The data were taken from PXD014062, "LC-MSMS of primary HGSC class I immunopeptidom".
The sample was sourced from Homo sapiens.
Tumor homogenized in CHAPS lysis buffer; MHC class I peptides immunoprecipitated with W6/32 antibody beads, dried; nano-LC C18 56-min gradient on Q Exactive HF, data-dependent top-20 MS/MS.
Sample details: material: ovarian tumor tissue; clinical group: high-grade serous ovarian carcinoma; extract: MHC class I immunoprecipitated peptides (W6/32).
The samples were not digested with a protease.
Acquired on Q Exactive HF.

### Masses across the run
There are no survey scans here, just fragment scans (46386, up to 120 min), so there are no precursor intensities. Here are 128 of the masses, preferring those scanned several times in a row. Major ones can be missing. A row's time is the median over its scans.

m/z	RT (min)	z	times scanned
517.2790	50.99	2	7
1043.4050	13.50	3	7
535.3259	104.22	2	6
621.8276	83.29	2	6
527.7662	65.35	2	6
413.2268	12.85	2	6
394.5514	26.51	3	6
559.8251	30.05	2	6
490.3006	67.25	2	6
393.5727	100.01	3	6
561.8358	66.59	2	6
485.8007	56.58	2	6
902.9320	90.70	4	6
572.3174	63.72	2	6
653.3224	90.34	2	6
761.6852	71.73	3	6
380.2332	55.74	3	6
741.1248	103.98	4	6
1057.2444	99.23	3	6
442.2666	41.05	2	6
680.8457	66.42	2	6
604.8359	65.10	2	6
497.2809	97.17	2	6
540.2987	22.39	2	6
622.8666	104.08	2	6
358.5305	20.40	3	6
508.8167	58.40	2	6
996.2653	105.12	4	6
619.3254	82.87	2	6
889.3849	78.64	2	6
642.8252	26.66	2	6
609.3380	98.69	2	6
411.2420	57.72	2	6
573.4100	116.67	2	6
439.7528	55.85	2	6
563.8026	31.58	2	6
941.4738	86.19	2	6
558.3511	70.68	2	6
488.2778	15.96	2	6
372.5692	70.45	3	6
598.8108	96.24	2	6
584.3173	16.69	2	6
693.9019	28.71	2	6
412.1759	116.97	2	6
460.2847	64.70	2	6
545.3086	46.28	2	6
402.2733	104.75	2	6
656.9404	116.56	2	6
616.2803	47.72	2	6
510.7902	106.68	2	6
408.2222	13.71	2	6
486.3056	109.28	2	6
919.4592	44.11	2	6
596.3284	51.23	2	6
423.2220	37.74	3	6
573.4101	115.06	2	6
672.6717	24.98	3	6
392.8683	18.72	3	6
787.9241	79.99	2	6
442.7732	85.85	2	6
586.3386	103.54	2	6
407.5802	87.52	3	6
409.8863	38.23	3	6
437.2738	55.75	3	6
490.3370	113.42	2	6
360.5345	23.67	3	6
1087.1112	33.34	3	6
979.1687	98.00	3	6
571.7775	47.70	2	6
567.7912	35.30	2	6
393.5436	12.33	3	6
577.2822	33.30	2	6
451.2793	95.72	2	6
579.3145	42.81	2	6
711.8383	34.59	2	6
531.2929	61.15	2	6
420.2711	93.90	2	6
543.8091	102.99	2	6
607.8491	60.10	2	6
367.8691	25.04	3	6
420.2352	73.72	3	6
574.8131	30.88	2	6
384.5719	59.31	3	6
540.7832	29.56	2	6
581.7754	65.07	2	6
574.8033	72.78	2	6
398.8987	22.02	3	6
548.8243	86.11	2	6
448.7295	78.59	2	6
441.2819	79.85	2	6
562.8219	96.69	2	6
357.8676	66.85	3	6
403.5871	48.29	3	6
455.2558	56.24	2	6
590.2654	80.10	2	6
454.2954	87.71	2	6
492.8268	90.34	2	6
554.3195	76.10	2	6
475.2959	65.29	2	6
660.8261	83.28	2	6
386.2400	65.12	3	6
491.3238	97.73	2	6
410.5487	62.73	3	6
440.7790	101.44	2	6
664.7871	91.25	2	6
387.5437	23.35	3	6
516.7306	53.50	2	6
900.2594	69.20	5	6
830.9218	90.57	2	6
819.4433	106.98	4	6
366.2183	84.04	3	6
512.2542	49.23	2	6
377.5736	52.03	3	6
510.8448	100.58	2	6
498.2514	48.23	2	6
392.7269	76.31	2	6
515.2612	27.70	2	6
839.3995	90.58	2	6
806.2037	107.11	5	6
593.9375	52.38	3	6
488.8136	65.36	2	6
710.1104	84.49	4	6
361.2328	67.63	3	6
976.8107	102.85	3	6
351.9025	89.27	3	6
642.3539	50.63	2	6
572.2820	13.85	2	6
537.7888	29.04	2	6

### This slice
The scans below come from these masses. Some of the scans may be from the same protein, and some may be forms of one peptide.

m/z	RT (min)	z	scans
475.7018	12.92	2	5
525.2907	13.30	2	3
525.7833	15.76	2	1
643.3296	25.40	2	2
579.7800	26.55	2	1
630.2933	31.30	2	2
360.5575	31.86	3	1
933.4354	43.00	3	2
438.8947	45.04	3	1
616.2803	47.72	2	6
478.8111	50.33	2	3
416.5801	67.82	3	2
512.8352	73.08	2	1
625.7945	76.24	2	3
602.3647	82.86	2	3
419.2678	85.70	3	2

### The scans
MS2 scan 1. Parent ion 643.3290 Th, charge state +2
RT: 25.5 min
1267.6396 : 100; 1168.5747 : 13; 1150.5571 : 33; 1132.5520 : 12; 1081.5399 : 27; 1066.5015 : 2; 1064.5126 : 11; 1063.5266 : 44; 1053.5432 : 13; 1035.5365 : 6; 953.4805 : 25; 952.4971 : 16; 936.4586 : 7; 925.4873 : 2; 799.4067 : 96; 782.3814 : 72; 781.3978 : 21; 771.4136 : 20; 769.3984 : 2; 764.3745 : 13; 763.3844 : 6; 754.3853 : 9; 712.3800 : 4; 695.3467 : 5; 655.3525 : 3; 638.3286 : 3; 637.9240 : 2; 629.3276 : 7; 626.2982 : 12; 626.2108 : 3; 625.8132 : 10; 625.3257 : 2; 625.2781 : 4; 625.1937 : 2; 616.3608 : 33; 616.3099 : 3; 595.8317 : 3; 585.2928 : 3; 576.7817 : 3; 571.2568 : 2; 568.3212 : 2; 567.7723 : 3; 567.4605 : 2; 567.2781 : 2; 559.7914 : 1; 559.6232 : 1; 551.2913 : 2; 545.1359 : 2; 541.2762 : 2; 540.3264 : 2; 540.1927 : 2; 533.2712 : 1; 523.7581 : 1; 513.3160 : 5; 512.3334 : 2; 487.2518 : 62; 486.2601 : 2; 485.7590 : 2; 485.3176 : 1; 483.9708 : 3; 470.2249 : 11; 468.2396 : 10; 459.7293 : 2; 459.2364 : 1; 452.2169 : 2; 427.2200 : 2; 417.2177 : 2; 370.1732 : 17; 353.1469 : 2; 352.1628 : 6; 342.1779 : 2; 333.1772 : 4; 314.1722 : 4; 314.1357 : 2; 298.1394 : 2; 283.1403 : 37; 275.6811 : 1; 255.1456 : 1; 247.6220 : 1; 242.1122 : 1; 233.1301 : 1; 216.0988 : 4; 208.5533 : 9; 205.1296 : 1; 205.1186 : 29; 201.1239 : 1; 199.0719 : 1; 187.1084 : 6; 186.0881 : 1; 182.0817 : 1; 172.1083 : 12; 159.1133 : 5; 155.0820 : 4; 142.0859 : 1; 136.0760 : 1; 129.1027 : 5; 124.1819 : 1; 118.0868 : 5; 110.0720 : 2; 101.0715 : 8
Peak assignments:
* 118.09 = y1
* 205.12 = y2
* 333.18 = y3
* 487.25 = y5
* 568.32 = b5
* 655.35 = b6
* 712.38 = b7
* 799.41 = b8
* 953.48 = b10
* 1081.54 = b11
* 541.28 = b11++
* 1168.57 = b12
* 187.11 = y2-H2O
* 470.22 = y5-NH3
* 551.29 = b5-NH3
* 638.33 = b6-NH3
* 695.35 = b7-NH3
* 781.40 = b8-H2O
* 782.38 = b8-NH3
* 936.46 = b10-NH3
* 468.24 = b10-H2O++
* 1063.53 = b11-H2O
* 1064.51 = b11-NH3
* 1150.56 = b12-H2O
* 101.07 = a1
* 540.33 = a5
* 771.41 = a8
* 925.49 = a10
* 1053.54 = a11
* 155.08 = internal-PG
* 186.09 = internal-GQ
* 216.10 = internal-QS
* 242.11 = internal-GSP
* 283.14 = internal-PGQ
* 370.17 = internal-SPGQ
Peptide call: QPRSVSGSPGQSV
Confidence in the match: confident
Not ruled out: -

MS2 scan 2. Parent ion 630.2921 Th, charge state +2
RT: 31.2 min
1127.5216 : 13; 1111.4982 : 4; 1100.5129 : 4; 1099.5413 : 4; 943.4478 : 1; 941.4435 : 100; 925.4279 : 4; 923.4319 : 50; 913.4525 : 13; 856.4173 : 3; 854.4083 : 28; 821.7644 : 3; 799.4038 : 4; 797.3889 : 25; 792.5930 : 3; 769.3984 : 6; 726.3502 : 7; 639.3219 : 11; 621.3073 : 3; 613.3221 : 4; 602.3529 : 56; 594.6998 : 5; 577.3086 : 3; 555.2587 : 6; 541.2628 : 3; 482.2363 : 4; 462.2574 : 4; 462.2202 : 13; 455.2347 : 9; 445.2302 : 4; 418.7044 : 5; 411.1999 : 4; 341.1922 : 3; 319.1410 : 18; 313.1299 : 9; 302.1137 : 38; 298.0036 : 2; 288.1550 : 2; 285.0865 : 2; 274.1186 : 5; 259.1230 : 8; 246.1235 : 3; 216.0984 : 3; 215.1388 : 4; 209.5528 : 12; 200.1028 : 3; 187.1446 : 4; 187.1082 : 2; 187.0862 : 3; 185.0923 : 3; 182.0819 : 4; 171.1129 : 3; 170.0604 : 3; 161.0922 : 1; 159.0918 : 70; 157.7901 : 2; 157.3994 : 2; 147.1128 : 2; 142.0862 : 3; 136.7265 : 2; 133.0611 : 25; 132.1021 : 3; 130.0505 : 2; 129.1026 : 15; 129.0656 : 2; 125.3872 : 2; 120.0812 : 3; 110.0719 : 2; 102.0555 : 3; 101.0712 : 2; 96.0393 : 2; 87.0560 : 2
Peak assignments:
* 133.06 = y1
* 319.14 = y2
* 185.09 = b2
* 341.19 = b3
* 455.23 = b4
* 639.32 = b6
* 726.35 = b7
* 797.39 = b8
* 854.41 = b9
* 941.44 = b10
* 1127.52 = b11
* 302.11 = y2-NH3
* 621.31 = b6-H2O
* 418.70 = b9-H2O++
* 923.43 = b10-H2O
* 462.22 = b10-H2O++
* 555.26 = b11-H2O++
* 769.40 = a8
* 913.45 = a10
* 101.07 = internal-AG-CO
* 129.07 = internal-AG
* 216.10 = internal-SAG
* 246.12 = internal-SW-CO
* 274.12 = internal-SW
* 87.06 = imm. N
* 159.09 = imm. W
Peptide call: SPRNPSSAGSWN
Confidence in the match: confident
Not ruled out: -

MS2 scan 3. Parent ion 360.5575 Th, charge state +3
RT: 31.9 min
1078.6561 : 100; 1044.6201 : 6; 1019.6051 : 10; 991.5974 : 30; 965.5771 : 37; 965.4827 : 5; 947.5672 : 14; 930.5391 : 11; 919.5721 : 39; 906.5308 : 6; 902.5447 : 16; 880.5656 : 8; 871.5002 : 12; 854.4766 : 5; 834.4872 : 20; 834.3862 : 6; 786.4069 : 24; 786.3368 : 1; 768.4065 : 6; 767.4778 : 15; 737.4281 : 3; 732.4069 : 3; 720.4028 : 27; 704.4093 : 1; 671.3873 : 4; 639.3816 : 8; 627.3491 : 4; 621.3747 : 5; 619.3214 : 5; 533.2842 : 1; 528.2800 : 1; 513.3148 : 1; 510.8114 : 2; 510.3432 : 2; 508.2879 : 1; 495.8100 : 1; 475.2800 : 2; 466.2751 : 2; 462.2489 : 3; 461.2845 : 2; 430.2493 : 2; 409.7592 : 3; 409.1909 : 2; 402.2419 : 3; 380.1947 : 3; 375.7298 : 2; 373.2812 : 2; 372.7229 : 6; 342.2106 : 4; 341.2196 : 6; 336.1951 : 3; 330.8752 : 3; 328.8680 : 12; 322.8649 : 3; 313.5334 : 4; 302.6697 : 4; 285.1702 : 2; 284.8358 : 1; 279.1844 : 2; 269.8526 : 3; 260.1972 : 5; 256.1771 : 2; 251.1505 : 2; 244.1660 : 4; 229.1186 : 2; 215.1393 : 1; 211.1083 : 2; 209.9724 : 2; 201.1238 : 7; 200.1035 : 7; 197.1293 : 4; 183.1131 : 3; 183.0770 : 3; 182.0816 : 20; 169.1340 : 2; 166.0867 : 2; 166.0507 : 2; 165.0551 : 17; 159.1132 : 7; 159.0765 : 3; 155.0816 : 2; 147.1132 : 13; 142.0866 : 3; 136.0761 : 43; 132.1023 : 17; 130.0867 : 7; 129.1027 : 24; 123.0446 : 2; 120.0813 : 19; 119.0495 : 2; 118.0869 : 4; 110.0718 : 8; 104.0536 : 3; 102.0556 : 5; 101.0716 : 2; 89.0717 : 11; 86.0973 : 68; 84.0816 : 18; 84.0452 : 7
Peak assignments:
* 147.11 = y1
* 260.20 = y2
* 373.28 = y3
* 510.34 = y4
* 639.38 = y5
* 767.48 = y6
* 880.57 = y7
* 200.10 = b2
* 129.10 = y1-H2O
* 130.09 = y1-NH3
* 621.37 = y5-H2O
* 375.73 = y6-NH3++
* 991.60 = y8-NH3
* 495.81 = y8-H2O++
* 183.08 = b2-NH3
* 380.19 = internal-EHL
* 508.29 = internal-IKEH
* 84.05 = imm. E-H2O
* 84.08 = imm. K-NH3
* 86.10 = imm. L/I
* 101.07 = imm. Q
* 102.06 = imm. E
* 110.07 = imm. H
Peptide call: AQIKEHLLK
Confidence in the match: confident
Not ruled out: -

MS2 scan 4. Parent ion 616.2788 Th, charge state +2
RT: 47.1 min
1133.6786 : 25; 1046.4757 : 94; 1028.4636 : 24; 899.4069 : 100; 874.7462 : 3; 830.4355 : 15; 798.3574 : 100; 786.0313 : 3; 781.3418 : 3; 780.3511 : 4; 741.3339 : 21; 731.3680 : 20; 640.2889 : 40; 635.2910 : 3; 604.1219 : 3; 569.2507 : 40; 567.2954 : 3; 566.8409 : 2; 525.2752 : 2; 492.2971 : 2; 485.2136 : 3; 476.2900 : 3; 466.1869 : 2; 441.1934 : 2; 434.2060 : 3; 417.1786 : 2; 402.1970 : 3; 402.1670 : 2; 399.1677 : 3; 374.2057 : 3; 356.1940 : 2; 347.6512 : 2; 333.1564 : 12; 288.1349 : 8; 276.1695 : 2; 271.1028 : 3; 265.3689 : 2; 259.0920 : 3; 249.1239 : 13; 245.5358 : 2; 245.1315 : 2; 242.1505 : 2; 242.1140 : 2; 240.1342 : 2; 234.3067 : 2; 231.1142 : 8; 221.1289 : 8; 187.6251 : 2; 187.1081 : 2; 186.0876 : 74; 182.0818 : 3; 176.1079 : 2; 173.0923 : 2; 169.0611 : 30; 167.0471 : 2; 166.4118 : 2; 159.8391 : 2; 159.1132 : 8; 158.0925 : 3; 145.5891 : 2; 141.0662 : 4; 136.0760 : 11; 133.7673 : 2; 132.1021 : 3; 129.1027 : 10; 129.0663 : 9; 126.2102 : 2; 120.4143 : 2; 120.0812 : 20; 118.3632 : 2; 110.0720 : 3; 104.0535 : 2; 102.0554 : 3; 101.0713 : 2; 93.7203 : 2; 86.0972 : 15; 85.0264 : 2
Peak assignments:
* 182.08 = y1
* 441.19 = y3
* 569.25 = y5
* 640.29 = y6
* 741.33 = y7
* 798.36 = y8
* 899.41 = y9
* 1046.48 = y10
* 186.09 = b2
* 333.16 = b3
* 434.21 = b4
* 780.35 = y8-H2O
* 1028.46 = y10-H2O
* 169.06 = b2-NH3
* 417.18 = b4-NH3
* 158.09 = a2
* 129.07 = internal-AG
* 173.09 = internal-TA
* 221.13 = internal-FT-CO
* 231.11 = internal-FT-H2O
* 249.12 = internal-FT
* 101.07 = imm. Q
* 120.08 = imm. F
* 136.08 = imm. Y
Peptide call: GQFTGTAGACRY
Confidence in the match: confident
Not ruled out: -

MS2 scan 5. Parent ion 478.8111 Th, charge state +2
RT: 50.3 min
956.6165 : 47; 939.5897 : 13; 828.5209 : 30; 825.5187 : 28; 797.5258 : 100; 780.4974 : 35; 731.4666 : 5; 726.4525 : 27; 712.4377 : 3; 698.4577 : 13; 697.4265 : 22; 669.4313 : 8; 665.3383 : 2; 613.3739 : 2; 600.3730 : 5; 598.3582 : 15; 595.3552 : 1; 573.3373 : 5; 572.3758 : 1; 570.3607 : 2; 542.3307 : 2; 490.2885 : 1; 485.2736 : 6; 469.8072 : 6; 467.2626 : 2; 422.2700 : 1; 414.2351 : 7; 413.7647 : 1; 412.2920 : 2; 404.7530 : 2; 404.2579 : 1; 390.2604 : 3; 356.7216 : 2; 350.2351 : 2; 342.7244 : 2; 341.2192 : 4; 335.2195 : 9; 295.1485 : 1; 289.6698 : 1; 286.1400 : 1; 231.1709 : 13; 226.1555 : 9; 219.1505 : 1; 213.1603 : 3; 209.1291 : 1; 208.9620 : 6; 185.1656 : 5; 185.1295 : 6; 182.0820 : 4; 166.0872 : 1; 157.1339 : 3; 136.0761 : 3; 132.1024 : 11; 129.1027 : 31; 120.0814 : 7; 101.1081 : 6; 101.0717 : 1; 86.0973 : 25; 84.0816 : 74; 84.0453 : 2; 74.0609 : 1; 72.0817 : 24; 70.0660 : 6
Peak assignments:
* 132.10 = y1
* 231.17 = y2
* 731.47 = y7
* 828.52 = y8
* 226.16 = b2
* 414.24 = b4
* 542.33 = b5
* 613.37 = b6
* 726.45 = b7
* 825.52 = b8
* 213.16 = y2-H2O
* 209.13 = b2-NH3
* 595.36 = b6-H2O
* 404.26 = b8-H2O++
* 404.75 = b8-NH3++
* 101.11 = a1
* 698.46 = a7
* 797.53 = a8
* 469.81 = parent-H2O++
* 956.62 = parent
* 286.14 = internal-PST
* 412.29 = internal-KALV
* 485.27 = internal-PSTKA
* 598.36 = internal-PSTKAL
* 70.07 = imm. P
* 72.08 = imm. V
* 74.06 = imm. T
* 84.08 = imm. K-NH3
* 86.10 = imm. L/I
Peptide call: KPSTKALVL
Confidence in the match: confident
Not ruled out: -

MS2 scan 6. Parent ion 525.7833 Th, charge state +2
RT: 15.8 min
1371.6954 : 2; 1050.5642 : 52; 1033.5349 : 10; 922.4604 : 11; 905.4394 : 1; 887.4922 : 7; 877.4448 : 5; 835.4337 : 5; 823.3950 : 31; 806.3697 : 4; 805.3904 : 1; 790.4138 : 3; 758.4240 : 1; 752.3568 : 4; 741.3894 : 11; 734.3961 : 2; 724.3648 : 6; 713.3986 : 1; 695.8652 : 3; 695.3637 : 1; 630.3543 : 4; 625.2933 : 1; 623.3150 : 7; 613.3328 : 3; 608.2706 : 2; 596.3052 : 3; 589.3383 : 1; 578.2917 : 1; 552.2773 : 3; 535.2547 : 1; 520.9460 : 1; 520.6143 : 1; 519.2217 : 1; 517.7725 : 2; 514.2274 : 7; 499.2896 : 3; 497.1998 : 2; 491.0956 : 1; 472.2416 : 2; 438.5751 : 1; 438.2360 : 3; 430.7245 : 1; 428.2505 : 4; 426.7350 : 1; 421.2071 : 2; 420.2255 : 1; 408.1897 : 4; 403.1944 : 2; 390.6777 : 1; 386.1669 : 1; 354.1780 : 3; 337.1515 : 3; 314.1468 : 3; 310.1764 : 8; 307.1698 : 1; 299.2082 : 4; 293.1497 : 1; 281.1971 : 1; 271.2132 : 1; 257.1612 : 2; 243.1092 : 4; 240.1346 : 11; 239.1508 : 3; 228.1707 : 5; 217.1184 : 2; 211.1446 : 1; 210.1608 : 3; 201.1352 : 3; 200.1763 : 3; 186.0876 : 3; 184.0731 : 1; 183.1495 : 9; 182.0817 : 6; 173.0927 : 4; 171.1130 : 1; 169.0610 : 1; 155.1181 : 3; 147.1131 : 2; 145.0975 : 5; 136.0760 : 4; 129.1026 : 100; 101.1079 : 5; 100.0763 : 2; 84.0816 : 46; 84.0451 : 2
Peak assignments:
* 182.08 = y1
* 310.18 = y2
* 438.24 = y3
* 552.28 = y4
* 623.32 = y5
* 752.36 = y6
* 823.40 = y7
* 922.46 = y8
* 228.17 = b2
* 299.21 = b3
* 428.25 = b4
* 499.29 = b5
* 613.33 = b6
* 307.17 = b6++
* 741.39 = b7
* 293.15 = y2-NH3
* 420.23 = y3-H2O
* 421.21 = y3-NH3
* 535.25 = y4-NH3
* 805.39 = y7-H2O
* 806.37 = y7-NH3
* 403.19 = y7-H2O++
* 905.44 = y8-NH3
* 210.16 = b2-H2O
* 211.14 = b2-NH3
* 281.20 = b3-H2O
* 596.31 = b6-NH3
* 724.36 = b7-NH3
* 426.74 = b8-NH3++
* 101.11 = a1
* 200.18 = a2
* 271.21 = a3
* 713.40 = a7
* 1050.56 = parent
* 314.15 = internal-ANQ
* 386.17 = internal-AEAN
* 84.05 = imm. E-H2O
* 84.08 = imm. K-NH3
* 136.08 = imm. Y
Peptide call: KVAEANQKY
Confidence in the match: confident
Not ruled out: -

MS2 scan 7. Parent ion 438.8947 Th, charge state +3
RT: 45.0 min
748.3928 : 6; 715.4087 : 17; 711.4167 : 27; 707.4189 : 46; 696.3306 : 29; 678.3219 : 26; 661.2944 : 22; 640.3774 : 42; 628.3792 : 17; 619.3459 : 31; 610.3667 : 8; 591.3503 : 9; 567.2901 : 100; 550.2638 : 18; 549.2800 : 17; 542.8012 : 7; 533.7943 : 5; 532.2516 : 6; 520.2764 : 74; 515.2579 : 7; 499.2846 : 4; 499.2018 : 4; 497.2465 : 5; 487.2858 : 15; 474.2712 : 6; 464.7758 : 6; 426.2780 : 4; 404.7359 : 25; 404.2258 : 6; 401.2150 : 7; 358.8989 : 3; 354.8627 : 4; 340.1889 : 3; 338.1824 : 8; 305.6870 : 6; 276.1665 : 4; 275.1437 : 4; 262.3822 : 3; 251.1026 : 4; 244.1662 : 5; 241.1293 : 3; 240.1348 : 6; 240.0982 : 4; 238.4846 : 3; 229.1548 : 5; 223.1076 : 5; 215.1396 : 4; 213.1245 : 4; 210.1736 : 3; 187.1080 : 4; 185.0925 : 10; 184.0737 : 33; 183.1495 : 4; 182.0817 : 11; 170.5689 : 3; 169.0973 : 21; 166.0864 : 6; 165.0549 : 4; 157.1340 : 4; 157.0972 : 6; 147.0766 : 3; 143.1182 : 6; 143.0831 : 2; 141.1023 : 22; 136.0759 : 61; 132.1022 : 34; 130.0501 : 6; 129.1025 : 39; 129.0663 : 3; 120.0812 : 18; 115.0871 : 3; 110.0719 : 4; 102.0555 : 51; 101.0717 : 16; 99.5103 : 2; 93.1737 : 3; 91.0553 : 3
Peak assignments:
* 182.08 = y1
* 338.18 = y2
* 567.29 = y4
* 696.33 = y5
* 520.28 = b4
* 619.35 = b5
* 748.39 = b6
* 549.28 = y4-H2O
* 550.26 = y4-NH3
* 275.14 = y4-H2O++
* 678.32 = y5-H2O
* 591.35 = a5
* 515.26 = internal-EQTR
* 101.07 = imm. Q
* 102.06 = imm. E
* 136.08 = imm. Y
Peptide call: KIYDVEQTRY
Confidence in the match: confident
Not ruled out: -

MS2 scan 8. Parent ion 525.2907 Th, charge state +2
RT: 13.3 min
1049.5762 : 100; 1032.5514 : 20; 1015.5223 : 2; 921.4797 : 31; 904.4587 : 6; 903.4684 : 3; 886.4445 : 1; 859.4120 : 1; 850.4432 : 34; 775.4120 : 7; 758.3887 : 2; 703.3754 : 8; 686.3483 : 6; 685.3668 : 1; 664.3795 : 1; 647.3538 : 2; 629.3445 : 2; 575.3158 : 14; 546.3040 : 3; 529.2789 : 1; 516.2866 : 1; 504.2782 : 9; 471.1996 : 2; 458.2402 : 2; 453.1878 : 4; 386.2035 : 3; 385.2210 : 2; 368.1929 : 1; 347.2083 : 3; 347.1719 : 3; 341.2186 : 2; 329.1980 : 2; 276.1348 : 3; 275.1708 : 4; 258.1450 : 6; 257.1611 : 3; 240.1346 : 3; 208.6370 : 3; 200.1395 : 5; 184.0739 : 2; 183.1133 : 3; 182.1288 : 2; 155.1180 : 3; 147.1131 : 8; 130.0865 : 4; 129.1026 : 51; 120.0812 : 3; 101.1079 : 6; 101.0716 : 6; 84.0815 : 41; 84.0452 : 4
Peak assignments:
* 147.11 = y1
* 275.17 = y2
* 504.28 = y4
* 575.32 = y5
* 703.38 = y6
* 850.44 = y7
* 921.48 = y8
* 200.14 = b2
* 347.21 = b3
* 546.30 = b5
* 647.35 = b6
* 775.41 = b7
* 903.47 = b8
* 129.10 = y1-H2O
* 130.09 = y1-NH3
* 257.16 = y2-H2O
* 258.15 = y2-NH3
* 385.22 = y3-H2O
* 386.20 = y3-NH3
* 685.37 = y6-H2O
* 686.35 = y6-NH3
* 904.46 = y8-NH3
* 182.13 = b2-H2O
* 183.11 = b2-NH3
* 329.20 = b3-H2O
* 458.24 = b4-NH3
* 529.28 = b5-NH3
* 629.34 = b6-H2O
* 758.39 = b7-NH3
* 886.44 = b8-NH3
* 101.11 = a1
* 516.29 = parent-H2O++
* 1049.58 = parent
* 276.13 = internal-FQ
* 347.17 = internal-AFQ
* 84.05 = imm. Q-NH3
* 84.08 = imm. K-NH3
* 101.07 = imm. Q
* 120.08 = imm. F
Peptide call: KAFQATQQK
Confidence in the match: confident
Not ruled out: -

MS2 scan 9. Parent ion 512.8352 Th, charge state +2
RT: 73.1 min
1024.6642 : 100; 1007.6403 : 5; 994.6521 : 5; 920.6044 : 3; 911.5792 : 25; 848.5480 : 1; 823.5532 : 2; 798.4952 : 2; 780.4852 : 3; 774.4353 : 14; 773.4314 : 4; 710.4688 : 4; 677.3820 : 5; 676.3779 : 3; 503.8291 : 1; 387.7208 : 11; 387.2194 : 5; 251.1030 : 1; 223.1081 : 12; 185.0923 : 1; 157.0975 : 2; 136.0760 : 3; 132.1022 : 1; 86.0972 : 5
Peak assignments:
* 132.10 = y1
* 911.58 = y8
* 780.49 = b7
* 710.47 = y6-NH3
* 503.83 = parent-H2O++
* 1024.66 = parent
* 86.10 = imm. L/I
Peptide call: LPSRVARLL
Confidence in the match: probable
Not ruled out: -

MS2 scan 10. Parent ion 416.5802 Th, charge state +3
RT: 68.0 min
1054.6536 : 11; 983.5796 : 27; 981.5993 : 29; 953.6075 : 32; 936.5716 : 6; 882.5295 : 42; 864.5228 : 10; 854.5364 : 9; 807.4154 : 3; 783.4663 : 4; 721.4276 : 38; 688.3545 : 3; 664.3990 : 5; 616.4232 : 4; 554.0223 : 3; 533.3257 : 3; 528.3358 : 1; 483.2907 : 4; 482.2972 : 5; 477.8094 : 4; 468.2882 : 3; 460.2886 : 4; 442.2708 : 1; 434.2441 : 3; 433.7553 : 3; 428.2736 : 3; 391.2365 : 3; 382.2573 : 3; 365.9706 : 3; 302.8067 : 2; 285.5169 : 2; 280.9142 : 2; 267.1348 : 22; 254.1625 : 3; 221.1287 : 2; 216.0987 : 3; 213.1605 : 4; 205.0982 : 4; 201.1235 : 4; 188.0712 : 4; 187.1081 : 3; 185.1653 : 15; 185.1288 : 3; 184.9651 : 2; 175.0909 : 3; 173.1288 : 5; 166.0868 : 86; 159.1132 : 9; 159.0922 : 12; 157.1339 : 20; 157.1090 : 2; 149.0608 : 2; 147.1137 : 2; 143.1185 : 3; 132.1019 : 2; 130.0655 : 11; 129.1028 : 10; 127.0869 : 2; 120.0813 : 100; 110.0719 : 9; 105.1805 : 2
Peak assignments:
* 166.09 = y1
* 267.13 = y2
* 254.16 = b2
* 382.26 = b3
* 783.47 = b6
* 882.53 = b7
* 981.60 = b8
* 864.52 = b7-H2O
* 482.30 = b8-H2O++
* 854.54 = a7
* 953.61 = a8
* 159.11 = internal-SV-CO
* 173.13 = internal-VT-CO
* 187.11 = internal-SV
* 201.12 = internal-VT
* 120.08 = imm. F
* 159.09 = imm. W
Peptide call: RPKKWSVVTF
Confidence in the match: confident
Not ruled out: -

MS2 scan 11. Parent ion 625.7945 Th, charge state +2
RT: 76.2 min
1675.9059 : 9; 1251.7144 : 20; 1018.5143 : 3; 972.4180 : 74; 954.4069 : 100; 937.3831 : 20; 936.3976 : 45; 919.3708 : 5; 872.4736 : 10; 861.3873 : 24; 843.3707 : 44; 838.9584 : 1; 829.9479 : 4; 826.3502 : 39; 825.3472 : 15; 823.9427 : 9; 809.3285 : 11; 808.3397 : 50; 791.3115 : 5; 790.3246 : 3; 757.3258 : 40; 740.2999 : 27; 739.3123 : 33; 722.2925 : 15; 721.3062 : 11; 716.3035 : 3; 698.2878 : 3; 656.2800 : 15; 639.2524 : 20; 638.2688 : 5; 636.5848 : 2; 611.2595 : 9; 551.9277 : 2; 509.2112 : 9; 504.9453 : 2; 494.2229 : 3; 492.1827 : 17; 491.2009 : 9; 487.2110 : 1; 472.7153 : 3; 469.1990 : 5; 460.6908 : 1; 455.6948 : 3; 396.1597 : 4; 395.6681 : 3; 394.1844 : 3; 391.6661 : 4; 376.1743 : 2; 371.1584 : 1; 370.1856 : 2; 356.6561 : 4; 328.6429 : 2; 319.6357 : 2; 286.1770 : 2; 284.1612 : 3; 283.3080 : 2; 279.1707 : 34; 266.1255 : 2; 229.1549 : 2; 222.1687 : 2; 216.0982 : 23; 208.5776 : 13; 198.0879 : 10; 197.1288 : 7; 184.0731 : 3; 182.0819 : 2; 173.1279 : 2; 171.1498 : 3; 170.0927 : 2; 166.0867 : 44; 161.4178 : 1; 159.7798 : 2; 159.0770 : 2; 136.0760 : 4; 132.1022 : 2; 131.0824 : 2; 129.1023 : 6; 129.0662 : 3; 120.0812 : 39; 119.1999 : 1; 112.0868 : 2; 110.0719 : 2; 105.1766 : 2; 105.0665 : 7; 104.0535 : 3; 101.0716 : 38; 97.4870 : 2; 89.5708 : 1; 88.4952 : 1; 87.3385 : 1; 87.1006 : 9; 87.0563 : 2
Peak assignments:
* 166.09 = y1
* 279.17 = y2
* 394.18 = b3
* 509.21 = b4
* 656.28 = b5
* 328.64 = b5++
* 757.33 = b6
* 972.42 = b8
* 376.17 = b3-H2O
* 491.20 = b4-H2O
* 492.18 = b4-NH3
* 638.27 = b5-H2O
* 639.25 = b5-NH3
* 319.64 = b5-H2O++
* 739.31 = b6-H2O
* 740.30 = b6-NH3
* 826.35 = b7-H2O
* 954.41 = b8-H2O
* 101.07 = a1
* 198.09 = internal-SQ-H2O
* 216.10 = internal-SQ
* 266.13 = internal-QH
* 110.07 = imm. H
* 120.08 = imm. F
Peptide call: QQHDFTSQIF
Confidence in the match: confident
Not ruled out: -

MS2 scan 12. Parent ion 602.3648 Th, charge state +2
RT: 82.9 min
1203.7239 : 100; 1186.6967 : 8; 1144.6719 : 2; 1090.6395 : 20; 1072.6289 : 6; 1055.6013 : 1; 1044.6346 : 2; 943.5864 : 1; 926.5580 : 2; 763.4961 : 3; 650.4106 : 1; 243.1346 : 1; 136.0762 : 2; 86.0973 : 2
Peak assignments:
* 943.59 = b7
* 1072.63 = b8
* 243.13 = y2-H2O
* 650.41 = b5-NH3
* 763.50 = b6-NH3
* 926.56 = b7-NH3
* 1055.60 = b8-NH3
* 1044.63 = a8
* 1203.72 = parent
* 86.10 = imm. L/I
* 136.08 = imm. Y
Peptide call: RQRIILYEL
Confidence in the match: probable
Not ruled out: -

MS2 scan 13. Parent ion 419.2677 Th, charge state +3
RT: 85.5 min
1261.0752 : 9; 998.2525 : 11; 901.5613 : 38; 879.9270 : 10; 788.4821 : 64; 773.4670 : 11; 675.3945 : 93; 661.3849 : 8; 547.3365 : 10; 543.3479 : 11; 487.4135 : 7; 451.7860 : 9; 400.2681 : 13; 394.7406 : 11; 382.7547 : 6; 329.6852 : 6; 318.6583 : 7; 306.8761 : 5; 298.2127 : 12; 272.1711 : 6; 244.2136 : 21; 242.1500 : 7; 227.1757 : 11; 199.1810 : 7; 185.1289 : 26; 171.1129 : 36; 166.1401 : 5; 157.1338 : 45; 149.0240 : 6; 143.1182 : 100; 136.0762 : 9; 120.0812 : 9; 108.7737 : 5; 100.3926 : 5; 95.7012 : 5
Peak assignments:
* 400.27 = y3
* 547.34 = y4
* 675.39 = y5
* 788.48 = y6
* 394.74 = y6++
* 901.56 = y7
* 543.35 = y9++
* 171.11 = b2
* 242.15 = b3
* 329.69 = y5-NH3++
* 143.12 = a2
* 157.13 = internal-AL-CO
* 185.13 = internal-AL
* 199.18 = internal-LL-CO
* 227.18 = internal-LL
* 298.21 = internal-ALL
* 120.08 = imm. F
Peptide call: AVALLIQFPRK
Confidence in the match: confident
Not ruled out: -

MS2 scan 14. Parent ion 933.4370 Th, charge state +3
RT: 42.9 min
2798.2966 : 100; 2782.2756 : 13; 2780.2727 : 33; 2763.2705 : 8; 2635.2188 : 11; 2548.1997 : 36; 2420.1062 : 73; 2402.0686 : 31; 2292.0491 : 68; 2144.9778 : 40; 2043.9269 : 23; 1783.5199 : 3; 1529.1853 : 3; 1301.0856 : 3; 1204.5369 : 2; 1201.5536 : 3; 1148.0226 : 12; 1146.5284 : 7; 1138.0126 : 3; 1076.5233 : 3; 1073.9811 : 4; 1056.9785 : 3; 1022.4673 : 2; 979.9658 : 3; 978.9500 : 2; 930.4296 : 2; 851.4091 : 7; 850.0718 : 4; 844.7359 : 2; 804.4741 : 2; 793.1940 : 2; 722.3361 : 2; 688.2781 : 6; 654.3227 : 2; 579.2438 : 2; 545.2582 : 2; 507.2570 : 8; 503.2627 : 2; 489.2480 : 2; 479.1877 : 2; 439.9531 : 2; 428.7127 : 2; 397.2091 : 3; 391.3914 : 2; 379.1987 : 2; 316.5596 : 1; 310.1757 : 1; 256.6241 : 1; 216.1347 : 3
Peak assignments:
* 310.18 = y2
* 397.21 = y3
* 1076.52 = y9
* 978.95 = y17++
* 2043.93 = y18
* 1022.47 = y18++
* 2144.98 = y19
* 2292.05 = y20
* 1146.53 = y20++
* 2420.11 = y21
* 2548.20 = y22
* 850.07 = y22+++
* 2635.22 = y23
* 379.20 = b3
* 507.26 = b4
* 654.32 = b5
* 2402.07 = b21
* 1201.55 = b21++
* 1138.01 = y20-NH3++
* 489.25 = b4-H2O
* 2798.30 = parent
* 216.13 = internal-SK
Peptide call: YSKQFTSSTSYNRGDSTFESKSYK
Confidence in the match: probable
Not ruled out: -

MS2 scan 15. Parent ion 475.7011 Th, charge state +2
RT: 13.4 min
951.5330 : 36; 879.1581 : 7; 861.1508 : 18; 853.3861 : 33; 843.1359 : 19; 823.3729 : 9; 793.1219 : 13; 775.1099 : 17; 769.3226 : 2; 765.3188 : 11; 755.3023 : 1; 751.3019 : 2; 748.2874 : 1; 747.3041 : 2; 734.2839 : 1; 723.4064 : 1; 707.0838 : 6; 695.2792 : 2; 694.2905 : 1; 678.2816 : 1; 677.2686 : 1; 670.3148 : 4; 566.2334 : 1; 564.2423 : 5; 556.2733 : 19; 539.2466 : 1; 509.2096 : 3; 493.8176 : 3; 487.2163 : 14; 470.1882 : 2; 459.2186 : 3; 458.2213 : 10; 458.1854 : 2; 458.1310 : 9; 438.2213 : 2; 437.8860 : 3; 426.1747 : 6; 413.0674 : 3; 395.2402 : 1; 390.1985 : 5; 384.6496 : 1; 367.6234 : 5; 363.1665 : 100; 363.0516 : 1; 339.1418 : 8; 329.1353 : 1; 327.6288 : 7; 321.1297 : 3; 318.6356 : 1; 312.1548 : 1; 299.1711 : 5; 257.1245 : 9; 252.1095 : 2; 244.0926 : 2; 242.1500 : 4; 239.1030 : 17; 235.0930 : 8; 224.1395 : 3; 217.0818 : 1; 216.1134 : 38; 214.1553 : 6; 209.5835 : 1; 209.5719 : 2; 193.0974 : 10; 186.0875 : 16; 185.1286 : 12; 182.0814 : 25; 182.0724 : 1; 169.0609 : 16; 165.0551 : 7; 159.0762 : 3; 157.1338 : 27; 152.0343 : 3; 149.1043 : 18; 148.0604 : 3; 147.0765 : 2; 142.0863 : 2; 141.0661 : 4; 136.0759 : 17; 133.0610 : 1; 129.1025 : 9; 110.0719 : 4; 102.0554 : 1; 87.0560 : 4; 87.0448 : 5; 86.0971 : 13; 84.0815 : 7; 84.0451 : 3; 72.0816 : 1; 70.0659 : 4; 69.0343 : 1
Peak assignments:
* 182.08 = y1
* 239.10 = y2
* 564.24 = y5
* 678.28 = y6
* 765.32 = y7
* 186.09 = b2
* 769.32 = b8
* 747.30 = y7-H2O
* 748.29 = y7-NH3
* 169.06 = b2-NH3
* 694.29 = b7-H2O
* 695.28 = b7-NH3
* 84.05 = imm. Q-NH3
* 87.06 = imm. N
* 110.07 = imm. H
* 136.08 = imm. Y
Peptide call: GQSNHSTGY
Confidence in the match: confident
Not ruled out: -

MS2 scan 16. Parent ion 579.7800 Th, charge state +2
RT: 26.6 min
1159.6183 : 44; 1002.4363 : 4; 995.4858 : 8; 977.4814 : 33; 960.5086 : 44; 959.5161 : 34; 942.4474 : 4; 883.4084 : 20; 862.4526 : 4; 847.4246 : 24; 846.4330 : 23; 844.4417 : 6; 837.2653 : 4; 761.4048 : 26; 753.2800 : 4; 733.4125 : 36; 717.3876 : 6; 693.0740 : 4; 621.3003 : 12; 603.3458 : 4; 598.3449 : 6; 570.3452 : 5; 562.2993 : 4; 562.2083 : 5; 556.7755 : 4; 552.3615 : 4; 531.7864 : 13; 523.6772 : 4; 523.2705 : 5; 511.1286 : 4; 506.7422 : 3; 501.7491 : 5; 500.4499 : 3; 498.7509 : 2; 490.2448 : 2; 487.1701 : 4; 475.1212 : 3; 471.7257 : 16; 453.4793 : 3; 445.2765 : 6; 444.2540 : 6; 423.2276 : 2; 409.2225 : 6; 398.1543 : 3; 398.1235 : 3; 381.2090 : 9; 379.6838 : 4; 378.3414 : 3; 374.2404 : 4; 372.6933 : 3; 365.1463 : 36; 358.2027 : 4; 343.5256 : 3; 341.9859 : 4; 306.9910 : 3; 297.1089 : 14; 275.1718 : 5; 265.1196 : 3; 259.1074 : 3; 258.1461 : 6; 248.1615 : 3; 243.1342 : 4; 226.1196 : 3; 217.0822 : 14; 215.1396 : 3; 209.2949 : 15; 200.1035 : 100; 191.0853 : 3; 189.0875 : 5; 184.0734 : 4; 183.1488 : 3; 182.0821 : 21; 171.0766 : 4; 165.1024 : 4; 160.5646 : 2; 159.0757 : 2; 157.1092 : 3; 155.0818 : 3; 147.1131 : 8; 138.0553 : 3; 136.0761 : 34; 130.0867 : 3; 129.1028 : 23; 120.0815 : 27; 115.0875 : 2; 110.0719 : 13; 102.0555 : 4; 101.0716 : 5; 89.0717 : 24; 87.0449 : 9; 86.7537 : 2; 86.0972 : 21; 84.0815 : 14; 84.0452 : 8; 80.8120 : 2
Peak assignments:
* 182.08 = y1
* 297.11 = y2
* 398.15 = y3
* 1002.44 = y8
* 598.34 = b5
* 761.40 = b6
* 381.21 = b6++
* 862.45 = b7
* 977.48 = b8
* 372.69 = b6-NH3++
* 844.44 = b7-H2O
* 570.35 = a5
* 733.41 = a6
* 84.05 = imm. Q-NH3
* 84.08 = imm. K-NH3
* 101.07 = imm. Q
* 136.08 = imm. Y
Peptide call: RQKNAYTDY
Confidence in the match: confident
Not ruled out: -
Looks chimeric with: AQIENSAAVQK, charge 2, m/z 579.81; its peaks: y1 147.11, b2 200.10, y2 275.17, y3 374.24, y4 445.28, y6 603.35, y7 717.39, y8 846.43, y9 959.52

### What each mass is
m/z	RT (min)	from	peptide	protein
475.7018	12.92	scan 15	GQSNHSTGY	WT1
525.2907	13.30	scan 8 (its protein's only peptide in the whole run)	KAFQATQQK	SETD7 (rests on one peptide)
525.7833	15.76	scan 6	KVAEANQKY	PRPF31
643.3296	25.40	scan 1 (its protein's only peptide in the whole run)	QPRSVSGSPGQSV	IGLV2-11 (rests on one peptide)
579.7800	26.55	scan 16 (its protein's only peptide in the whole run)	RQKNAYTDY	TAPT1 (rests on one peptide)
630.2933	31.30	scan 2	SPRNPSSAGSWN	FGA
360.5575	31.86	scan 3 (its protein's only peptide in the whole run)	AQIKEHLLK	EIF2B5 (rests on one peptide)
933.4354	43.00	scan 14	YSKQFTSSTSYNRGDSTFESKSYK	FGA
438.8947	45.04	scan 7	KIYDVEQTRY	IQGAP2
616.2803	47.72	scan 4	GQFTGTAGACRY	WT1
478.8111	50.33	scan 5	KPSTKALVL	RAD1
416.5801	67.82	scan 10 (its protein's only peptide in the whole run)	RPKKWSVVTF	ZSCAN5A (rests on one peptide)
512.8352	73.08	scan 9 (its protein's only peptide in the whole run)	LPSRVARLL	SLC35D2 (rests on one peptide)
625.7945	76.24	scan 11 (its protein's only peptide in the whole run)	QQHDFTSQIF	TLE1 (or a close relative) (rests on one peptide)
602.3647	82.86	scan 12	RQRIILYEL	TMC4
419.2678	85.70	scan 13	AVALLIQFPRK	TMC4

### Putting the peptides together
- Scans 2 and 14: 2 peptides of Fibrinogen alpha chain (FGA, P02671). These scans cover residues 285-296 and 579-602 of its 866 residues.
- Scans 4 and 15: 2 peptides of Wilms tumor protein (WT1, P19544). These scans cover residues 98-109 and 263-271 of its 449 residues.
- Scans 12 and 13: 2 peptides of Voltage-gated chloride channel TMC4 (TMC4, Q7Z404). These scans cover residues 312-320 and 497-507 of its 712 residues.